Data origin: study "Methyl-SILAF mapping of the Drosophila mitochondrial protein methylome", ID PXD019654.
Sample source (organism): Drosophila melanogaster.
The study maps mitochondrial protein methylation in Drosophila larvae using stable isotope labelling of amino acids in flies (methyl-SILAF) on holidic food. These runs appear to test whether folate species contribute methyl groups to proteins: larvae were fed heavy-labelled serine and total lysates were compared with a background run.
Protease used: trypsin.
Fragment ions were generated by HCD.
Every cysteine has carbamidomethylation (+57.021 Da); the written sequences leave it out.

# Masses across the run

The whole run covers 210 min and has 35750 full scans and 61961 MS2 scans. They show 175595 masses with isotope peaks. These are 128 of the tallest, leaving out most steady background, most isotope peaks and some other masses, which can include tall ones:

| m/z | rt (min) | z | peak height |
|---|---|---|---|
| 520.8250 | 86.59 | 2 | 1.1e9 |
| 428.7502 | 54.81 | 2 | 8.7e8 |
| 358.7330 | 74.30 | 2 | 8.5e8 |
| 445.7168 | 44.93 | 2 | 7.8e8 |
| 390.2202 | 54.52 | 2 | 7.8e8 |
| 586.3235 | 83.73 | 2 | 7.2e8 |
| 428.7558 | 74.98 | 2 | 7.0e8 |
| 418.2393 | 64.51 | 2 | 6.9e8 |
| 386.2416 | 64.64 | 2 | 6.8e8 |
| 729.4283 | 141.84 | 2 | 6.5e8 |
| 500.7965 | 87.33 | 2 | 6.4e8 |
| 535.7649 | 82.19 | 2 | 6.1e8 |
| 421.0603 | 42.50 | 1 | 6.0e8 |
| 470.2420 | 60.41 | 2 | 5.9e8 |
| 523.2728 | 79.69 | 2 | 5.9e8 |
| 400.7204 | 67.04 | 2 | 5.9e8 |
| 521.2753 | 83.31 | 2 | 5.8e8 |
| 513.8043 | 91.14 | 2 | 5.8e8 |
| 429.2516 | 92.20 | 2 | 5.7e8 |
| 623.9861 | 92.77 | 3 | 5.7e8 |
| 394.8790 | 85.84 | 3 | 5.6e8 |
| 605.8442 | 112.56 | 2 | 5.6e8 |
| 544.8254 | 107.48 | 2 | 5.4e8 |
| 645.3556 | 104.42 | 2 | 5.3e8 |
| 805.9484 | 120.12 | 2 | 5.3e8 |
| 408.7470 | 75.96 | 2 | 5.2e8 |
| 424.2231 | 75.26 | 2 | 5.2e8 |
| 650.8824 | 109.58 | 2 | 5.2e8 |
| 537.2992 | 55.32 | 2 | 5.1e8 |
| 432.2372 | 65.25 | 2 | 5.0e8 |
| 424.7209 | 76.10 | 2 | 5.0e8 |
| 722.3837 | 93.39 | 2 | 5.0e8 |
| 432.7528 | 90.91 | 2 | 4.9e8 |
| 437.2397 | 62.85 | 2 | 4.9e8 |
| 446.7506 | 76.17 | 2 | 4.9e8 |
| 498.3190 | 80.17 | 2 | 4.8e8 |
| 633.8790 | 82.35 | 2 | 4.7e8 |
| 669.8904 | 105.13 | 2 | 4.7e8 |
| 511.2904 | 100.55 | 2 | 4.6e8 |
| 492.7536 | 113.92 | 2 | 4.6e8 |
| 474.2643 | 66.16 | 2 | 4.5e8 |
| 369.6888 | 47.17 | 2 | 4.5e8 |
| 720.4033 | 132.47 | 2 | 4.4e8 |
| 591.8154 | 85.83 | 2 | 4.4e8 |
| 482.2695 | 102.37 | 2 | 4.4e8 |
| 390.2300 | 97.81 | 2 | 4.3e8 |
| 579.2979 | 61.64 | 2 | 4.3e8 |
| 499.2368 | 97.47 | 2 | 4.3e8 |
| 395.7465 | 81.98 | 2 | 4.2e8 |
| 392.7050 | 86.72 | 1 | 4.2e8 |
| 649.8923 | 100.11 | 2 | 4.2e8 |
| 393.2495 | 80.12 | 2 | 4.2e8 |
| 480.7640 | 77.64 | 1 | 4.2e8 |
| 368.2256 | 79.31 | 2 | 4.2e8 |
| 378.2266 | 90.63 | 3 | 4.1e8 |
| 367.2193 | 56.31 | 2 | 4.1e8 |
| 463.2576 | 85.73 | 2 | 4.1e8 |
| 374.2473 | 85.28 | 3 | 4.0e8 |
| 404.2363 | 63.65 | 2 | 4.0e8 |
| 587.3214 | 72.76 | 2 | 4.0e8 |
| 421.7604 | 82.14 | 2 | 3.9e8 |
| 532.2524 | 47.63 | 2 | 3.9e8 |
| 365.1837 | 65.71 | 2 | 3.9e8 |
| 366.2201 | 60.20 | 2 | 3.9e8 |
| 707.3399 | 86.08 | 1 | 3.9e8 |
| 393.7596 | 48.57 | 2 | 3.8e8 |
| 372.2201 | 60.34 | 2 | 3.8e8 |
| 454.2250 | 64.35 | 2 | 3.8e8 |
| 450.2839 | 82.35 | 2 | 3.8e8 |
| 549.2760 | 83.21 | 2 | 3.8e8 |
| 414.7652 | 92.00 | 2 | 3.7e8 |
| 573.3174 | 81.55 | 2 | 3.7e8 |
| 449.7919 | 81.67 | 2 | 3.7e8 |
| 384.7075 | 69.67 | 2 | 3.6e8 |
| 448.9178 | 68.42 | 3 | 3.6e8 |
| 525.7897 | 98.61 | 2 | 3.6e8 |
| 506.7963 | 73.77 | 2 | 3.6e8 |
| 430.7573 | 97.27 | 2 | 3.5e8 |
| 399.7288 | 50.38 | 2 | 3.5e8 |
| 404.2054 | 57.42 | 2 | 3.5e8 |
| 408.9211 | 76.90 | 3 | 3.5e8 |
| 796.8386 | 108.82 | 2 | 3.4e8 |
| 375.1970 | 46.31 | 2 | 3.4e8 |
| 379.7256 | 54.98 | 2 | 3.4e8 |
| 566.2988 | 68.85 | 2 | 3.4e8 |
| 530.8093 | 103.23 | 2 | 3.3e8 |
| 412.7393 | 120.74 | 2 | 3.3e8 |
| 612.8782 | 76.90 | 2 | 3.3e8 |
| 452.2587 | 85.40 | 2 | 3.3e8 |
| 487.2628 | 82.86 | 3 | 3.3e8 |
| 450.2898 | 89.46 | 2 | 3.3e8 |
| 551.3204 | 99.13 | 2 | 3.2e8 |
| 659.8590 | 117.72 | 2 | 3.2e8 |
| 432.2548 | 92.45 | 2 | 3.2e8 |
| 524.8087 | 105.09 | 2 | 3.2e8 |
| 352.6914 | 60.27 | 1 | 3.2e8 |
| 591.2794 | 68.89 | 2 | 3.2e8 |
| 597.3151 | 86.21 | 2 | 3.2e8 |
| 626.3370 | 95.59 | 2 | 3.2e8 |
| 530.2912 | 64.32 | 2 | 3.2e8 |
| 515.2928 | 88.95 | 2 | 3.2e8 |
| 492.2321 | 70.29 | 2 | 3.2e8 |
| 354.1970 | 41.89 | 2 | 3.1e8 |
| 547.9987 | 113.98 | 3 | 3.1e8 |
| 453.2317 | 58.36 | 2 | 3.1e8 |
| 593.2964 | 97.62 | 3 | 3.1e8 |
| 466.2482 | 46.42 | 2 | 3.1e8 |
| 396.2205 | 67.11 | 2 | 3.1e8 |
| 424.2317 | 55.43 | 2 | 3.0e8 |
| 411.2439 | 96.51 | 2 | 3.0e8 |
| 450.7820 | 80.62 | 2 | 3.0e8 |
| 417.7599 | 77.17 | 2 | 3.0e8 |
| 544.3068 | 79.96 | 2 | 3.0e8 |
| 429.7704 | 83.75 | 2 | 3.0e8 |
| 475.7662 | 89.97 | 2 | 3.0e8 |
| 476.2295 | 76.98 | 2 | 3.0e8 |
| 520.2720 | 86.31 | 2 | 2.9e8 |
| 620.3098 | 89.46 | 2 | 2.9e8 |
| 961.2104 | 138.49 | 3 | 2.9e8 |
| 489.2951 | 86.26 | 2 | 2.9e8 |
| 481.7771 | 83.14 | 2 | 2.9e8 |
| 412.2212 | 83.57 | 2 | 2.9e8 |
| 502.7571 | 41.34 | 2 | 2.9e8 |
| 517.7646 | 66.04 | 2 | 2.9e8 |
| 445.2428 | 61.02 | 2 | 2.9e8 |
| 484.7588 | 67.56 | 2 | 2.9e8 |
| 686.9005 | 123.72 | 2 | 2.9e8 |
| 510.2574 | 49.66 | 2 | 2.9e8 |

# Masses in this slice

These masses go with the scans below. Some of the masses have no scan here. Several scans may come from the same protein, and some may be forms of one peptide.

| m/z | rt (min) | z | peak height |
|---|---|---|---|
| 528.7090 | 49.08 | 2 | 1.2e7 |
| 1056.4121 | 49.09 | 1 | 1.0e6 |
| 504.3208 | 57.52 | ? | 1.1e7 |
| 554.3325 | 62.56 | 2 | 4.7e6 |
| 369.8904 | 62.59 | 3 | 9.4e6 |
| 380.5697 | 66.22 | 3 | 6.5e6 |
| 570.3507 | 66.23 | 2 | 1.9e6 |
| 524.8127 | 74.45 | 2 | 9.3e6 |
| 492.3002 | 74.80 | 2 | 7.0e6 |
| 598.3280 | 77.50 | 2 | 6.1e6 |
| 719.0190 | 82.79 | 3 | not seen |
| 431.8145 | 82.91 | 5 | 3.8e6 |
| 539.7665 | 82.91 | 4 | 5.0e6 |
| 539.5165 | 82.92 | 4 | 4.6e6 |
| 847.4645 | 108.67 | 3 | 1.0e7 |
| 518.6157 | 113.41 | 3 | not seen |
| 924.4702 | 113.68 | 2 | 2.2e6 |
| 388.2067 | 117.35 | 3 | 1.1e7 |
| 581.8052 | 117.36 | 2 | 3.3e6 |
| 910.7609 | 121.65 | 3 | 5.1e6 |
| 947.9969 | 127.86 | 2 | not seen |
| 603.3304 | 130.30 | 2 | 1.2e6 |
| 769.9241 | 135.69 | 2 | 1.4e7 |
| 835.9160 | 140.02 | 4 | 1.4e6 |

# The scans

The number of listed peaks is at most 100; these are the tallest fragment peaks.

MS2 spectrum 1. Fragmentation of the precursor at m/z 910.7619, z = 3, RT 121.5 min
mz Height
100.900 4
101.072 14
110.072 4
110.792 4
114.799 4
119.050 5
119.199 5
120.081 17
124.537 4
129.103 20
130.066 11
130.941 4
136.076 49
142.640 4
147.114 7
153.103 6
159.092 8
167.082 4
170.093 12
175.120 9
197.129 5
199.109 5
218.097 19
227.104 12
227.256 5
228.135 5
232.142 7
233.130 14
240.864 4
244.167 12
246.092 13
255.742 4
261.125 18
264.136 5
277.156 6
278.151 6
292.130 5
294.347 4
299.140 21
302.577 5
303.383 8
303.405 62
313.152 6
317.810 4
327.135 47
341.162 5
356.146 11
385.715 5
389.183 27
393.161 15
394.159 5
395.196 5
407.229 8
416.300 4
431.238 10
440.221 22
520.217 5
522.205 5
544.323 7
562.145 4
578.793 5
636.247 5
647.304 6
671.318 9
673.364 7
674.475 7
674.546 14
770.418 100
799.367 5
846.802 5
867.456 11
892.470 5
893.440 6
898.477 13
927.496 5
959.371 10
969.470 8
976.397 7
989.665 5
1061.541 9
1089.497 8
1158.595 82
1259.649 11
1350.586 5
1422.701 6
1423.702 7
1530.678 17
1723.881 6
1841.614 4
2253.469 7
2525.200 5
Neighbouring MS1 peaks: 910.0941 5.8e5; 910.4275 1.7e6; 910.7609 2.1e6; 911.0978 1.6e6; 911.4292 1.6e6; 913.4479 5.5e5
Possible identities:
1. NMFENPGWTTQYTPYQPEIAQGR picked at isotope +2, 99%
Protein: Glycine cleavage system P protein (Gldc, Q9VH09)
Fragment assignments: 175.120 y_1, 232.142 y_2, 431.238 y_4, 544.323 y_5, 673.364 y_6, 770.418 y_7, 385.715 y_7++, 898.477 y_8, 1061.541 y_9, 1158.595 y_10, 1259.649 y_11, 1422.701 y_12, 246.092 b_2, 393.161 b_3, 522.205 b_4, 636.247 b_5, 976.397 b_8, 959.371 b_8-NH3, 218.097 a_2, 199.109 int(TP), 227.104 int(PE), 233.130 int(PY-CO), 261.125 int(PY), 264.136 int(QY-CO), 292.130 int(QY), 341.162 int(PGW), 389.183 int(WTT), 671.318 int(PGWTTQ), 101.072 imm(Q), 120.081 imm(F), 136.076 imm(Y), 159.092 imm(W), 1423.702 y_12 isotope

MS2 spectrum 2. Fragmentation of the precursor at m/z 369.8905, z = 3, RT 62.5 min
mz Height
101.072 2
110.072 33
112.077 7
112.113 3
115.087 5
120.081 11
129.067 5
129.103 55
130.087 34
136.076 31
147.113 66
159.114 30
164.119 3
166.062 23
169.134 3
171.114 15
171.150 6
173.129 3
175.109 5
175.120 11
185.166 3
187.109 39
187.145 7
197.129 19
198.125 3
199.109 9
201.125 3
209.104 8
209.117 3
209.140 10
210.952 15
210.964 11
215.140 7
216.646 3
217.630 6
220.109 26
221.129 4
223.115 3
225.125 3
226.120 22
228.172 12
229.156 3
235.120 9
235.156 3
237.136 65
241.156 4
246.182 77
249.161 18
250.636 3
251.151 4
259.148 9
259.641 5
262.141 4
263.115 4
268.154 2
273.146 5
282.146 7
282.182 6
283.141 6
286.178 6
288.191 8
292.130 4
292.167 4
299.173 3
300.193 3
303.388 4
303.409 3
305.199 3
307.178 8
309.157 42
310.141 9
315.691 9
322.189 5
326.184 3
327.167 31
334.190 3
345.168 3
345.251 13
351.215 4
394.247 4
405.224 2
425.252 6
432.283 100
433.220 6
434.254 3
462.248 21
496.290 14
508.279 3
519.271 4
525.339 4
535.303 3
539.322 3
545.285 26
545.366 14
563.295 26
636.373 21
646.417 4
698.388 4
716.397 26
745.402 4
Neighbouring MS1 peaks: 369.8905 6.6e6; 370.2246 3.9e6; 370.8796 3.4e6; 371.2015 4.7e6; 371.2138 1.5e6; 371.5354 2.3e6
Possible identities:
1. VHPQTLSVVK, 99%
Protein: Glycine cleavage system P protein (Gldc, Q9VH09)
Fragment assignments: 147.113 y_1, 246.182 y_2, 345.251 y_3, 173.129 y_3++, 432.283 y_4, 216.646 y_4++, 545.366 y_5, 646.417 y_6, 237.136 b_2, 334.190 b_3, 462.248 b_4, 563.295 b_5, 129.103 y_1-H2O, 130.087 y_1-NH3, 228.172 y_2-H2O, 229.156 y_2-NH3, 223.115 b_4-NH3++, 545.285 b_5-H2O, 273.146 b_5-H2O++, 745.402 b_7-H2O, 209.140 a_2, 434.254 a_4, 535.303 a_5, 159.114 int(SV-CO), 187.109 int(SV), 187.145 int(TL-CO), 197.129 int(TL-H2O), 198.125 int(PQ-CO), 201.125 int(LS), 215.140 int(TL), 226.120 int(PQ), 235.120 int(HP), 282.182 int(LSV-H2O), 286.178 int(SVV), 300.193 int(LSV), 309.157 int(PQT-H2O), 327.167 int(PQT), 101.072 imm(Q), 110.072 imm(H)

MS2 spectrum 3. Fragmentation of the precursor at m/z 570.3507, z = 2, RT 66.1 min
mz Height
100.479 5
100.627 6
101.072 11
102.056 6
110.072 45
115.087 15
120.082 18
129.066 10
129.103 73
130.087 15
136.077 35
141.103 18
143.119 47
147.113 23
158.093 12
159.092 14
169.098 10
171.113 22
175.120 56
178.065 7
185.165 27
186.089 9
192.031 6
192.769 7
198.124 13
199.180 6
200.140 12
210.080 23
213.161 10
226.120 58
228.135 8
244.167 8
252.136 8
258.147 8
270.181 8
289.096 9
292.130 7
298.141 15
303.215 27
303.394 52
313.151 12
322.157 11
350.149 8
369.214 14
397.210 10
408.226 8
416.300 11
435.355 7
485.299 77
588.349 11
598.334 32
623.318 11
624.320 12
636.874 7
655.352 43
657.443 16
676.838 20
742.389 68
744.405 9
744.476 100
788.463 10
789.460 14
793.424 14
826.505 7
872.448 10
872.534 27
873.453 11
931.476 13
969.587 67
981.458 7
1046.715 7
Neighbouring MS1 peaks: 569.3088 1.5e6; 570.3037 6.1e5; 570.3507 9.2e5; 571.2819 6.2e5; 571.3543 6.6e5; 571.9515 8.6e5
Possible identities:
1. AVPQSIQLKR, 99%
Protein: Glycine cleavage system P protein (Gldc, Q9VH09)
Fragment assignments: 175.120 y_1, 303.215 y_2, 416.300 y_3, 657.443 y_5, 744.476 y_6, 872.534 y_7, 969.587 y_8, 485.299 y_8++, 171.113 b_2, 158.093 y_1-NH3, 143.119 a_2, 313.151 int(PQS), 101.072 imm(Q)

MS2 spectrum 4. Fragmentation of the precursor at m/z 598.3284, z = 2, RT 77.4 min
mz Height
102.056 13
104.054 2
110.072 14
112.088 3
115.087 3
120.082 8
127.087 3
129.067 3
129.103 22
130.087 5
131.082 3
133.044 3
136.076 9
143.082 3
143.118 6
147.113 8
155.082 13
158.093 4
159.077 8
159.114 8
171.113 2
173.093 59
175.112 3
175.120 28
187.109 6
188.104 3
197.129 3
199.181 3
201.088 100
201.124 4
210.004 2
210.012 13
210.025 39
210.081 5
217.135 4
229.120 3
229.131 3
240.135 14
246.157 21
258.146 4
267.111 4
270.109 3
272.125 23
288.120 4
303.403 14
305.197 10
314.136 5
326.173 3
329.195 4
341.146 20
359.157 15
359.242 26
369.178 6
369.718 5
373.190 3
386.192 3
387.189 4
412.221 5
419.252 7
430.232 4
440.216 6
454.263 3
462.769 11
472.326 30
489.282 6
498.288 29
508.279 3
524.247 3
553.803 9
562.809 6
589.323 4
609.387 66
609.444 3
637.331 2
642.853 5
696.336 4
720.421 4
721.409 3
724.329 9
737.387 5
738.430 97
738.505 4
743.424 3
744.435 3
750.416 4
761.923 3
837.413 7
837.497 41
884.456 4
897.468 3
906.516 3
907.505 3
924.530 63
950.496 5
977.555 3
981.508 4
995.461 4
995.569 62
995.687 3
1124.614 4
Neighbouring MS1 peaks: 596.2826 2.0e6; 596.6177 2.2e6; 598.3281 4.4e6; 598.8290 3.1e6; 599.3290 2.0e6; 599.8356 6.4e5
Possible identities:
1. AEASVEHILAR, 99%
Protein: Glycine cleavage system P protein (Gldc, Q9VH09)
Fragment assignments: 175.120 y_1, 246.157 y_2, 359.242 y_3, 472.326 y_4, 609.387 y_5, 305.197 y_5++, 738.430 y_6, 369.718 y_6++, 837.497 y_7, 419.252 y_7++, 924.530 y_8, 462.769 y_8++, 995.569 y_9, 498.288 y_9++, 1124.614 y_10, 562.809 y_10++, 201.088 b_2, 272.125 b_3, 359.157 b_4, 724.329 b_7, 837.413 b_8, 950.496 b_9, 158.093 y_1-NH3, 229.131 y_2-NH3, 720.421 y_6-H2O, 721.409 y_6-NH3, 906.516 y_8-H2O, 907.505 y_8-NH3, 977.555 y_9-H2O, 489.282 y_9-H2O++, 553.803 y_10-H2O++, 341.146 b_4-H2O, 440.216 b_5-H2O, 173.093 a_2, 696.336 a_7, 589.323 precursor-H2O++, 131.082 int(AS-CO), 159.077 int(AS), 159.114 int(SV-CO), 187.109 int(SV), 201.124 int(VE-CO), 229.120 int(VE), 240.135 int(ASV-H2O), 258.146 int(ASV), 267.111 int(EH), 270.109 int(EAS-H2O), 288.120 int(EAS), 387.189 int(EASV), 102.056 imm(E), 110.072 imm(H), 112.088 imm(R-NH3)
Probable co-eluting peptide: NTPFGATPTYK, 2+, precursor 598.80. Ions: 147.113 y_1, 508.279 y_4, 737.387 y_7, 884.456 y_8, 981.508 y_9

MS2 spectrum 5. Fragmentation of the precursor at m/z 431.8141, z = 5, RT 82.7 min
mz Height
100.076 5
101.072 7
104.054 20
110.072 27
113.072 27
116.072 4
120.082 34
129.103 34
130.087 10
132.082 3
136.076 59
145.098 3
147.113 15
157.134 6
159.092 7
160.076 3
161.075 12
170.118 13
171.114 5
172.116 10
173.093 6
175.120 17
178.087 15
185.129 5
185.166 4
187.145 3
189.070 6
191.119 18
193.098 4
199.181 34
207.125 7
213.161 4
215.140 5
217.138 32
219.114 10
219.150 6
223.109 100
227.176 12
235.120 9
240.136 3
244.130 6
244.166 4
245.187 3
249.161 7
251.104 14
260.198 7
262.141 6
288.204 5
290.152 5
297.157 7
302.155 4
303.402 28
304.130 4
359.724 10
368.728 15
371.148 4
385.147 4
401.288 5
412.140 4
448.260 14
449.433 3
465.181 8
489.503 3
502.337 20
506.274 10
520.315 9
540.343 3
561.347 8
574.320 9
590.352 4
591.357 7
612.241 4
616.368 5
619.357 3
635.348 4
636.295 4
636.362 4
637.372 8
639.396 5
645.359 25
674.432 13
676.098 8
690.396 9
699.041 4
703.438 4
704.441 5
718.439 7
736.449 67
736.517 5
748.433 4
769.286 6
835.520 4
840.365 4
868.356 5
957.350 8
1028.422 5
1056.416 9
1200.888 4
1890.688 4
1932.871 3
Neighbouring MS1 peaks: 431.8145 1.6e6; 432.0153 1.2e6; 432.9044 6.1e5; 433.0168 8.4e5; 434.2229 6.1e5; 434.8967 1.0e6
Possible identities:
1. SYIGMGYHNCHVPHTIIR, 90%
Protein: Glycine cleavage system P protein (Gldc, Q9VH09)
Fragment assignments: 175.120 y_1, 288.204 y_2, 401.288 y_3, 502.337 y_4, 639.396 y_5, 736.449 y_6, 368.728 y_6++, 835.520 y_7, 251.104 b_2, 718.439 y_6-H2O, 359.724 y_6-H2O++, 223.109 a_2, 302.155 int(IGM), 412.140 int(HNC), 104.054 imm(M), 110.072 imm(H), 136.076 imm(Y)

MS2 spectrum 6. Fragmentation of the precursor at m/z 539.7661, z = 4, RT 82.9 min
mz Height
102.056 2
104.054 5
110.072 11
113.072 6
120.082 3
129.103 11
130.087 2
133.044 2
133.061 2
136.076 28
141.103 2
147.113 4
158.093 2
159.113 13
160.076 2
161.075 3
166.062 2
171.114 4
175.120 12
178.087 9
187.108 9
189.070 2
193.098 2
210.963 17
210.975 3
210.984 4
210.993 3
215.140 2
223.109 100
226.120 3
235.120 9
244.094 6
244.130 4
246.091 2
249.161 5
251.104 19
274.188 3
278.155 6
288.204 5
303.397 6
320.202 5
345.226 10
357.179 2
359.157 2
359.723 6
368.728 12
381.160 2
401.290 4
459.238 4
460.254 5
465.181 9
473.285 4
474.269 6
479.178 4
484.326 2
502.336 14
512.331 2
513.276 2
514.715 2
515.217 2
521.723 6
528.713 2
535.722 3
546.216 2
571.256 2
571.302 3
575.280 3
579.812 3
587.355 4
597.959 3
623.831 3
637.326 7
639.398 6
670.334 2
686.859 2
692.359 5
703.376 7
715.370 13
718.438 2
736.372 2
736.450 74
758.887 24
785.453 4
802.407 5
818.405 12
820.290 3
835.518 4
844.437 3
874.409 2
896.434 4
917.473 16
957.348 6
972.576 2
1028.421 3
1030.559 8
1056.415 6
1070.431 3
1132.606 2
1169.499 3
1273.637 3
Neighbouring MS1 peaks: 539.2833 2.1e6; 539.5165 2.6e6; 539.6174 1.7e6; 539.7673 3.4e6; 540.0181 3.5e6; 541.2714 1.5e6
Possible identities:
1. SYIGMGYHNCHVPHTIIR picked at isotope +1, 99%
Protein: Glycine cleavage system P protein (Gldc, Q9VH09)
Fragment assignments: 175.120 y_1, 288.204 y_2, 401.290 y_3, 502.336 y_4, 639.398 y_5, 320.202 y_5++, 736.450 y_6, 368.728 y_6++, 835.518 y_7, 972.576 y_8, 1132.606 y_9, 623.831 y_10++, 692.359 y_11++, 802.407 y_13++, 896.434 y_15++, 597.959 y_15+++, 251.104 b_2, 158.093 y_1-NH3, 484.326 y_4-H2O, 718.438 y_6-H2O, 359.723 y_6-H2O++, 223.109 a_2, 161.075 int(GM-CO), 171.114 int(IG), 189.070 int(GM), 215.140 int(TI), 235.120 int(PH), 246.091 int(GMG), 104.054 imm(M), 110.072 imm(H), 133.044 imm(C(cam)), 136.076 imm(Y)

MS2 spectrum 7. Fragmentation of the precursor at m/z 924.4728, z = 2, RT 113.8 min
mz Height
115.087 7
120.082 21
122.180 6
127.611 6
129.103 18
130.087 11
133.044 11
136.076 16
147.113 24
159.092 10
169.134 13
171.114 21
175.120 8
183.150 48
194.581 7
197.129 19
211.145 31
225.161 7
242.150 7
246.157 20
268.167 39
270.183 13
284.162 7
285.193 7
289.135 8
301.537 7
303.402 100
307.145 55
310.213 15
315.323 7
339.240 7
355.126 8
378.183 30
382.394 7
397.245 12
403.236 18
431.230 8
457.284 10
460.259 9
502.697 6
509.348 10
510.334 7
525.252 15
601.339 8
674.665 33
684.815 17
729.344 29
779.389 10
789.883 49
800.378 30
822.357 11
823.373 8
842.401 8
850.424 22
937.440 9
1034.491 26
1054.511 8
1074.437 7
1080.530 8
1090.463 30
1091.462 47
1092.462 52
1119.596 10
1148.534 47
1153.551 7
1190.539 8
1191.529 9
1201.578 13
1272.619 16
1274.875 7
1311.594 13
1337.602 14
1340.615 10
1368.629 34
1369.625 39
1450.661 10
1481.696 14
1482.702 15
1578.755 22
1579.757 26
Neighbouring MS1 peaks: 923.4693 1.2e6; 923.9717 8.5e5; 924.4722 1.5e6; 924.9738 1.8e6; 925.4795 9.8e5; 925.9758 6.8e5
Possible identities:
1. LGVPLGYGGPHAGFFACK, 99%
Protein: Glycine cleavage system P protein (Gldc, Q9VH09)
Fragment assignments: 147.113 y_1, 307.145 y_2, 378.183 y_3, 525.252 y_4, 729.344 y_6, 800.378 y_7, 937.440 y_8, 1034.491 y_9, 1148.534 y_11, 1311.594 y_12, 1368.629 y_13, 684.815 y_13++, 1481.696 y_14, 1578.755 y_15, 789.883 y_15++, 171.114 b_2, 270.183 b_3, 1119.596 b_12, 129.103 y_1-H2O, 130.087 y_1-NH3, 289.135 y_2-H2O, 268.167 int(PLG), 310.213 int(VPL), 431.230 int(PLGY), 120.082 imm(F), 133.044 imm(C(cam)), 136.076 imm(Y), 1369.625 y_13 isotope, 1482.702 y_14 isotope, 1579.757 y_15 isotope

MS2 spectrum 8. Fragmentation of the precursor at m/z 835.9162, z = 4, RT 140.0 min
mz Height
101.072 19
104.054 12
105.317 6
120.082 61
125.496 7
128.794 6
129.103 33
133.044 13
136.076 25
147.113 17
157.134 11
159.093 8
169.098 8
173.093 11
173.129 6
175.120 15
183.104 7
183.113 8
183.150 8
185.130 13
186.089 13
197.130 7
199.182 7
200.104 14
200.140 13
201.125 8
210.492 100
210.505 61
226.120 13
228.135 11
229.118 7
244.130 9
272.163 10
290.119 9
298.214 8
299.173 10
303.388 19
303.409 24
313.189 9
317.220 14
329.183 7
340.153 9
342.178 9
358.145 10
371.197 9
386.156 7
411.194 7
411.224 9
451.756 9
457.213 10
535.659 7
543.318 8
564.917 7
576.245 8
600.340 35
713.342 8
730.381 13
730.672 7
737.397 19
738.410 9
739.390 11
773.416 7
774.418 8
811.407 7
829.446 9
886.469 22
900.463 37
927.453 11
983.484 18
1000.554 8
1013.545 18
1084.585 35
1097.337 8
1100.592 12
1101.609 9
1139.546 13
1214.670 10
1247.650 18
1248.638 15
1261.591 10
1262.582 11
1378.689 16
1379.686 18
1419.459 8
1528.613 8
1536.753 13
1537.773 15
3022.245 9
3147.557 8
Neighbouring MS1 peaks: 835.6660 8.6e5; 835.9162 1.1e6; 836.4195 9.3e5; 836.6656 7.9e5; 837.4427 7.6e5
Possible identities:
1. DKATSNICTAQALLANMSAMYAIYHGPEGLK picked at isotope +1, 98%
Protein: Glycine cleavage system P protein (Gldc, Q9VH09)
Fragment assignments: 147.113 y_1, 317.220 y_3, 543.318 y_5, 272.163 y_5++, 600.340 y_6, 737.397 y_7, 900.463 y_8, 1013.545 y_9, 1084.585 y_10, 1247.650 y_11, 1378.689 y_12, 1536.753 y_14, 983.484 y_18++, 244.130 b_2, 730.381 b_7, 1261.591 b_12, 129.103 y_1-H2O, 226.120 b_2-H2O, 713.342 b_7-NH3, 290.119 int(MSA), 298.214 int(ALL), 299.173 int(LAN), 313.189 int(QAL), 101.072 imm(Q), 104.054 imm(M), 133.044 imm(C(cam)), 136.076 imm(Y), 1379.686 y_12 isotope

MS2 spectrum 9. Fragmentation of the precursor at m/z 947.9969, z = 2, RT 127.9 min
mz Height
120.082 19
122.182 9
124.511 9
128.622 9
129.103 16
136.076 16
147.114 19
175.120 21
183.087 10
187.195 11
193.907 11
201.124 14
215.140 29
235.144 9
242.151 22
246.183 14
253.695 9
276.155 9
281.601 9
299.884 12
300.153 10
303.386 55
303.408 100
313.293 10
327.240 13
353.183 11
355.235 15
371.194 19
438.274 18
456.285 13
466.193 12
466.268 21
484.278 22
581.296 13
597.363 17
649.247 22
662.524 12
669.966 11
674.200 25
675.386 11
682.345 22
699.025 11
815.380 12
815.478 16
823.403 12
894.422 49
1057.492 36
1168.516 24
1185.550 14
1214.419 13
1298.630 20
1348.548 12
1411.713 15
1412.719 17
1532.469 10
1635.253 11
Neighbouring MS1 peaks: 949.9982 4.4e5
Possible identities:
1. ELAGILLQYPDTYGDVK, 99%
Protein: Glycine cleavage system P protein (Gldc, Q9VH09)
Fragment assignments: 147.114 y_1, 246.183 y_2, 581.296 y_5, 682.345 y_6, 894.422 y_8, 1057.492 y_9, 1185.550 y_10, 1298.630 y_11, 1411.713 y_12, 371.194 b_4, 484.278 b_5, 597.363 b_6, 129.103 y_1-H2O, 1168.516 y_10-NH3, 353.183 b_4-H2O, 466.268 b_5-H2O, 215.140 a_2, 456.285 a_5, 242.151 int(LAG), 355.235 int(LLQ), 649.247 int(PDTYGD), 136.076 imm(Y), 1412.719 y_12 isotope

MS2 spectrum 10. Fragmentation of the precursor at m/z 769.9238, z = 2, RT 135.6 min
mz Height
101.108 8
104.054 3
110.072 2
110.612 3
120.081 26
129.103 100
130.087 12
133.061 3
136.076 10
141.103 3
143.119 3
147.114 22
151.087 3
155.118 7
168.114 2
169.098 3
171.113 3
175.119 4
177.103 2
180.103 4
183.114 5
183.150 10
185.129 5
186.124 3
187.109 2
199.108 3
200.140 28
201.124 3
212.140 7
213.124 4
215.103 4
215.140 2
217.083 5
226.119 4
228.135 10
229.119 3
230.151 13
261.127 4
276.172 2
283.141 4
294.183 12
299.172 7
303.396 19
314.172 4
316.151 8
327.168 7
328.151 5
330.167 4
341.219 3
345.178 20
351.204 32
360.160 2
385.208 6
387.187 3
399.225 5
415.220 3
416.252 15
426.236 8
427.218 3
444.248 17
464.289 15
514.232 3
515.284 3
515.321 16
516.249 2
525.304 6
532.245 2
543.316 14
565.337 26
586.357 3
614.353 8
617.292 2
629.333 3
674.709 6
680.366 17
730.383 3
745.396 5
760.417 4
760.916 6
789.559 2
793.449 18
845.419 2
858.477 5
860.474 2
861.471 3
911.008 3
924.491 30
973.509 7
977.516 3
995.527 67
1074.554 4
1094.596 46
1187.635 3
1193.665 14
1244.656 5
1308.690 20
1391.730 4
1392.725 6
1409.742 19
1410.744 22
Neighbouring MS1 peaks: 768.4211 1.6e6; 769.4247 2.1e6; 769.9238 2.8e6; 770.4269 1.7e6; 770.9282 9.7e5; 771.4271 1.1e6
Possible identities:
1. KTDVVAMLDTLGFK picked at isotope +1, 99%
Protein: Glycine cleavage system P protein (Gldc, Q9VH09)
Fragment assignments: 147.114 y_1, 294.183 y_2, 351.204 y_3, 464.289 y_4, 565.337 y_5, 680.366 y_6, 793.449 y_7, 924.491 y_8, 995.527 y_9, 1094.596 y_10, 1193.665 y_11, 1308.690 y_12, 1409.742 y_13, 230.151 b_2, 345.178 b_3, 444.248 b_4, 543.316 b_5, 614.353 b_6, 745.396 b_7, 858.477 b_8, 973.509 b_9, 1074.554 b_10, 1187.635 b_11, 1244.656 b_12, 1391.730 b_13, 129.103 y_1-H2O, 130.087 y_1-NH3, 276.172 y_2-H2O, 977.516 y_9-H2O, 1392.725 y_13-NH3, 212.140 b_2-H2O, 213.124 b_2-NH3, 327.168 b_3-H2O, 328.151 b_3-NH3, 426.236 b_4-H2O, 427.218 b_4-NH3, 525.304 b_5-H2O, 101.108 a_1, 416.252 a_4, 515.321 a_5, 586.357 a_6, 760.417 precursor-H2O++, 760.916 precursor-NH3++, 143.119 int(VA-CO), 171.113 int(VA), 187.109 int(DV-CO), 201.124 int(LD-CO), 215.103 int(DV), 215.140 int(TL), 217.083 int(TD), 229.119 int(LD), 314.172 int(DVV), 316.151 int(TDV), 330.167 int(LDT), 360.160 int(MLD), 385.208 int(DVVA), 387.187 int(DTLG), 415.220 int(TDVV), 104.054 imm(M), 120.081 imm(F), 1410.744 y_13 isotope

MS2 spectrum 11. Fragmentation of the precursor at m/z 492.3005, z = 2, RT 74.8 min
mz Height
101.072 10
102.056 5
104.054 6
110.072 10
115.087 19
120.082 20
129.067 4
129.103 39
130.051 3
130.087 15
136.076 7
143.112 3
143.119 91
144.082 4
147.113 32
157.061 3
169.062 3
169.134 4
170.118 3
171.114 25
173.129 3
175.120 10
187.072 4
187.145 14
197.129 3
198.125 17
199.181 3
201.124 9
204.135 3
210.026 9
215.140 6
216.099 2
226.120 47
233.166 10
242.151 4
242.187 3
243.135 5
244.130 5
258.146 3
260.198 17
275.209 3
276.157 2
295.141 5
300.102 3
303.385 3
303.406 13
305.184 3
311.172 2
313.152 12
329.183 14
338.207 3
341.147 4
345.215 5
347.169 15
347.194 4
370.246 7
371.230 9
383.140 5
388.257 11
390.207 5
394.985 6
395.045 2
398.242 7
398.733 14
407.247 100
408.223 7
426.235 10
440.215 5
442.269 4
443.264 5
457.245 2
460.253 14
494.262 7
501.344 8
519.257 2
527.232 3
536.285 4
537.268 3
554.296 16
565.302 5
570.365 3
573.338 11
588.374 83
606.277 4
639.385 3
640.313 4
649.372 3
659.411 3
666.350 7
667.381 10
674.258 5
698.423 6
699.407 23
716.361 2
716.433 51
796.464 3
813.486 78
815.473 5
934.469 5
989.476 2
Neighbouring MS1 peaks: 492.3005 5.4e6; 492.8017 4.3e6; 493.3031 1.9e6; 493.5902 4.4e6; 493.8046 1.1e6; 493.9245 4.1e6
Compared with scan 3, this peptide measures about 156.10 Da lighter. The peaks in common include that scan's b_2. Moved by the same mass: that scan's y_2 to 147.113 (y_1 here), y_3 to 260.198 (y_2 here), y_5 to 501.344 (y_4 here), y_6 to 588.374 (y_5 here), y_7 to 716.433 (y_6 here).
Possible identities:
1. AVPQSIQLK, 99%
Protein: Glycine cleavage system P protein (Gldc, Q9VH09)
Fragment assignments: 147.113 y_1, 260.198 y_2, 388.257 y_3, 501.344 y_4, 588.374 y_5, 716.433 y_6, 813.486 y_7, 407.247 y_7++, 171.114 b_2, 129.103 y_1-H2O, 130.087 y_1-NH3, 242.187 y_2-H2O, 370.246 y_3-H2O, 371.230 y_3-NH3, 570.365 y_5-H2O, 698.423 y_6-H2O, 699.407 y_6-NH3, 796.464 y_7-NH3, 398.242 y_7-H2O++, 398.733 y_7-NH3++, 143.119 a_2, 169.134 int(VP-CO), 173.129 int(SI-CO), 197.129 int(VP), 198.125 int(PQ-CO), 201.124 int(SI), 216.099 int(QS), 226.120 int(PQ), 242.151 int(IQ), 295.141 int(PQS-H2O), 311.172 int(QSI-H2O), 313.152 int(PQS), 329.183 int(QSI), 426.235 int(PQSI), 442.269 int(SIQL), 457.245 int(QSIQ), 554.296 int(PQSIQ), 667.381 int(PQSIQL), 101.072 imm(Q)

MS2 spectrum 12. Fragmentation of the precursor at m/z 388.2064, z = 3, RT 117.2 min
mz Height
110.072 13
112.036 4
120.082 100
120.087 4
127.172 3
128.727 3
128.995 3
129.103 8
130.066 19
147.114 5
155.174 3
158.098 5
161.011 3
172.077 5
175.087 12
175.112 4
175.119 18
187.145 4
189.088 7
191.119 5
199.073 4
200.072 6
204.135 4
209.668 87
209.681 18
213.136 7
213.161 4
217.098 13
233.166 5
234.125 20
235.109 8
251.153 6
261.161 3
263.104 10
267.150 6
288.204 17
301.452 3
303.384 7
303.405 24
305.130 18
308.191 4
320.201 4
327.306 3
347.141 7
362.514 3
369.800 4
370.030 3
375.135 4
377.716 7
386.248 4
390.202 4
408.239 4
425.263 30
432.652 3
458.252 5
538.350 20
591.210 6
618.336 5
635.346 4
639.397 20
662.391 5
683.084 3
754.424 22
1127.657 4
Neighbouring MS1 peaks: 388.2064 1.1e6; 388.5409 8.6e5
Possible identities:
1. NFFDTLHIR, 99%
Protein: Glycine cleavage system P protein (Gldc, Q9VH09)
Fragment assignments: 175.119 y_1, 288.204 y_2, 425.263 y_3, 213.136 y_3++, 538.350 y_4, 639.397 y_5, 320.201 y_5++, 754.424 y_6, 377.716 y_6++, 408.239 y_3-NH3, 234.125 a_2, 235.109 int(FD-CO), 251.153 int(LH), 263.104 int(FD), 110.072 imm(H), 120.082 imm(F)

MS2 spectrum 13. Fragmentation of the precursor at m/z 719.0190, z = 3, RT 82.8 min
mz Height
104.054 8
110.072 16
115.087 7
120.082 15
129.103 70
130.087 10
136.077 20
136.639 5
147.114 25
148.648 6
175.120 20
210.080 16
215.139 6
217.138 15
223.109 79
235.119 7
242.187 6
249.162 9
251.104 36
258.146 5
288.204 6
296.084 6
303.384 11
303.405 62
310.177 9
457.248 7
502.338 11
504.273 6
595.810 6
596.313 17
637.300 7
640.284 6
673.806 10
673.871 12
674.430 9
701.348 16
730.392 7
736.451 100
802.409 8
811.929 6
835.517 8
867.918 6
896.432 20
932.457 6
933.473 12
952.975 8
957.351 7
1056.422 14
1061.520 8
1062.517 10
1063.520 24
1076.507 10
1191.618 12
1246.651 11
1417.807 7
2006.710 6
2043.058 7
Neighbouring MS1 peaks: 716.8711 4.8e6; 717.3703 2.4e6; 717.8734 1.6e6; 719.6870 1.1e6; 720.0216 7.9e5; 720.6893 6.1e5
The same neutral mass as scan 5, at another charge and at about the same time. The peaks in common include scan 5's b_2, y_1, y_2, y_4, y_6 and y_7.
Possible identities:
1. SYIGMGYHNCHVPHTIIR, 99%
Protein: Glycine cleavage system P protein (Gldc, Q9VH09)
Fragment assignments: 175.120 y_1, 288.204 y_2, 502.338 y_4, 736.451 y_6, 835.517 y_7, 1246.651 y_10, 802.409 y_13++, 867.918 y_14++, 896.432 y_15++, 952.975 y_16++, 251.104 b_2, 223.109 a_2, 215.139 int(TI), 235.119 int(PH), 104.054 imm(M), 110.072 imm(H), 136.077 imm(Y)

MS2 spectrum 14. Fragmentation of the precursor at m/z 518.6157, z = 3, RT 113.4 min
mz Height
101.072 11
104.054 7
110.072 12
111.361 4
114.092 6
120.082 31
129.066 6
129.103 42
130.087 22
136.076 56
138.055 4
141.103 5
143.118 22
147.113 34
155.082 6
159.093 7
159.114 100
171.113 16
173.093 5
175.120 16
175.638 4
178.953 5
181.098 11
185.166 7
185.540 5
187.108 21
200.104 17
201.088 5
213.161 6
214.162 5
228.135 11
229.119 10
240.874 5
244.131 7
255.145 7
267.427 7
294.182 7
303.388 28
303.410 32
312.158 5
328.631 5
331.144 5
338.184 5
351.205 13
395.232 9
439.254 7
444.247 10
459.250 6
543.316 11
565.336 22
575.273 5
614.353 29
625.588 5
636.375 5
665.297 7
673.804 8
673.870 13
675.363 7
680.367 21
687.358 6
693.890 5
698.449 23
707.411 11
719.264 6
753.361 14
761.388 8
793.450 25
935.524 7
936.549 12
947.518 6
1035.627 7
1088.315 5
Possible identities:
1. KTDVVAM[+15.9949]LDTLGFK, 99%
Protein: Glycine cleavage system P protein (Gldc, Q9VH09)
Fragment assignments: 147.113 y_1, 294.182 y_2, 351.205 y_3, 565.336 y_5, 680.367 y_6, 793.450 y_7, 173.093 b_3++, 444.247 b_4, 543.316 b_5, 614.353 b_6, 761.388 b_7, 129.103 y_1-H2O, 130.087 y_1-NH3, 947.518 y_9-CH4SO, 104.054 imm(M), 120.082 imm(F)

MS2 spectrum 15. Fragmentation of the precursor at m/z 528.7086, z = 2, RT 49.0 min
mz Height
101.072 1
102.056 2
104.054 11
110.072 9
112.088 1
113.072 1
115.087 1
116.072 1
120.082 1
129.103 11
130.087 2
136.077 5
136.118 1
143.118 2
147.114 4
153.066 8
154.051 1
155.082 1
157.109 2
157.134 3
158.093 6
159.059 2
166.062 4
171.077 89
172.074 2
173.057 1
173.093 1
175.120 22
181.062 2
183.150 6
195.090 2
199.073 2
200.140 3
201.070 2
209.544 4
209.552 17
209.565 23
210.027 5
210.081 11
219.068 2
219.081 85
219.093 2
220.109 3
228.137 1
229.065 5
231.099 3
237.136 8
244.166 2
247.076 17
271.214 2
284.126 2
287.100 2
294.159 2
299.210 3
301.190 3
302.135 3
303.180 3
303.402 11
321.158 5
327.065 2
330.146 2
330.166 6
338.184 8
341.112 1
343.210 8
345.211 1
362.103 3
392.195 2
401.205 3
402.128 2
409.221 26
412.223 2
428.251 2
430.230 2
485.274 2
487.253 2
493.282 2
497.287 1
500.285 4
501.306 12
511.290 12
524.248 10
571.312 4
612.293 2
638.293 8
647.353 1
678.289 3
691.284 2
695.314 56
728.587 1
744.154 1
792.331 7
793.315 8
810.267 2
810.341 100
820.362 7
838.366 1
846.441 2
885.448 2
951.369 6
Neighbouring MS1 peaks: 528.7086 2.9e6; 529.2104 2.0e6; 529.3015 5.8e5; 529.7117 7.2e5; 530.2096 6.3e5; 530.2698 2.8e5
Possible identities:
1. DMDGNDAYR, 99%
Protein: Glycine cleavage system P protein (Gldc, Q9VH09)
Fragment assignments: 175.120 y_1, 338.184 y_2, 409.221 y_3, 524.248 y_4, 638.293 y_5, 695.314 y_6, 810.341 y_7, 247.076 b_2, 362.103 b_3, 157.109 y_1-H2O, 158.093 y_1-NH3, 321.158 y_2-NH3, 392.195 y_3-NH3, 678.289 y_6-NH3, 792.331 y_7-H2O, 793.315 y_7-NH3, 229.065 b_2-H2O, 219.081 a_2, 172.074 int(GN), 173.057 int(DG), 287.100 int(DGN), 402.128 int(DGND), 104.054 imm(M), 112.088 imm(R-NH3), 136.077 imm(Y)

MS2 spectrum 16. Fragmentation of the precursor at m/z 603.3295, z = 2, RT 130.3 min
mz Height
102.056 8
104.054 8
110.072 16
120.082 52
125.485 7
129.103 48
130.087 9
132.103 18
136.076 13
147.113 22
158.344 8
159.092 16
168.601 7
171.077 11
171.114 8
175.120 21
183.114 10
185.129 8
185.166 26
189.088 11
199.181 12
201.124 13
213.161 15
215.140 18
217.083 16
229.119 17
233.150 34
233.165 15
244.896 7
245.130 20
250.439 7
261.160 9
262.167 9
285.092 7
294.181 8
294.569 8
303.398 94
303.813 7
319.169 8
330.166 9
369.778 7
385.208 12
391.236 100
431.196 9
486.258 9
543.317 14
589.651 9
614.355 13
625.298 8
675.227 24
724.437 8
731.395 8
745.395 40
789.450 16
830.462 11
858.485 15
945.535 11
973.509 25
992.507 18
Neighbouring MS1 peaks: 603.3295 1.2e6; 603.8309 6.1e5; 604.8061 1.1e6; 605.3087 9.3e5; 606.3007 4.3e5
Possible identities:
1. KTDVVAMLDTL, 99%
Protein: Glycine cleavage system P protein (Gldc, Q9VH09)
Fragment assignments: 132.103 y_1, 233.150 y_2, 543.317 b_5, 614.355 b_6, 745.395 b_7, 858.485 b_8, 973.509 b_9, 215.140 y_2-H2O, 330.166 y_3-H2O, 104.054 imm(M)

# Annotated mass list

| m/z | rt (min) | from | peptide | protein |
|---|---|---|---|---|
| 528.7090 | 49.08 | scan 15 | DMDGNDAYR | Gldc |
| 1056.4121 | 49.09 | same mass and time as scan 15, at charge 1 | DMDGNDAYR | Gldc |
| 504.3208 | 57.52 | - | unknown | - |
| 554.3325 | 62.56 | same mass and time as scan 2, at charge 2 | VHPQTLSVVK | Gldc |
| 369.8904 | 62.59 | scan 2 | VHPQTLSVVK | Gldc |
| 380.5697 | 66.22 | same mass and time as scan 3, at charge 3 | AVPQSIQLKR | Gldc |
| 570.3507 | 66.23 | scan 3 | AVPQSIQLKR | Gldc |
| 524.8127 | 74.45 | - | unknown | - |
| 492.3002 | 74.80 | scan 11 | AVPQSIQLK | Gldc |
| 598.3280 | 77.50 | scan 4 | AEASVEHILAR | Gldc |
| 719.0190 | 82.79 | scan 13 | SYIGMGYHNCHVPHTIIR | Gldc |
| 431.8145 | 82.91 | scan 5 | SYIGMGYHNCHVPHTIIR | Gldc |
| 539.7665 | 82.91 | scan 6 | SYIGMGYHNCHVPHTIIR picked at isotope +1 | Gldc |
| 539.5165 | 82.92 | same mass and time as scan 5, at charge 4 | SYIGMGYHNCHVPHTIIR | Gldc |
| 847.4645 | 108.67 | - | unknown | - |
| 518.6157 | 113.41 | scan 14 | KTDVVAM[+15.9949]LDTLGFK | Gldc |
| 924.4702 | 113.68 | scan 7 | LGVPLGYGGPHAGFFACK | Gldc |
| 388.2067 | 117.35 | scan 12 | NFFDTLHIR | Gldc |
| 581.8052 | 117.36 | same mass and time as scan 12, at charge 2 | NFFDTLHIR | Gldc |
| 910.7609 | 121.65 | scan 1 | NMFENPGWTTQYTPYQPEIAQGR picked at isotope +2 | Gldc |
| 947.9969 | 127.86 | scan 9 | ELAGILLQYPDTYGDVK | Gldc |
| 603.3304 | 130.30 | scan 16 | KTDVVAMLDTL | Gldc |
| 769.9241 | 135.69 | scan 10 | KTDVVAMLDTLGFK picked at isotope +1 | Gldc |
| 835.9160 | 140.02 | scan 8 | DKATSNICTAQALLANMSAMYAIYHGPEGLK picked at isotope +1 | Gldc |

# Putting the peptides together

- Scans 1, 2, 3, 4, 5, 6, 7, 8, 9, 10, 11, 12, 13, 14, 15 and 16: 13 peptides of Glycine cleavage system P protein (Gldc, Q9VH09). These scans cover residues 46-59, 68-77, 106-146, 199-208, 232-248, 294-311, 328-336, 349-379, 407-415 and 466-476 of its 985 residues.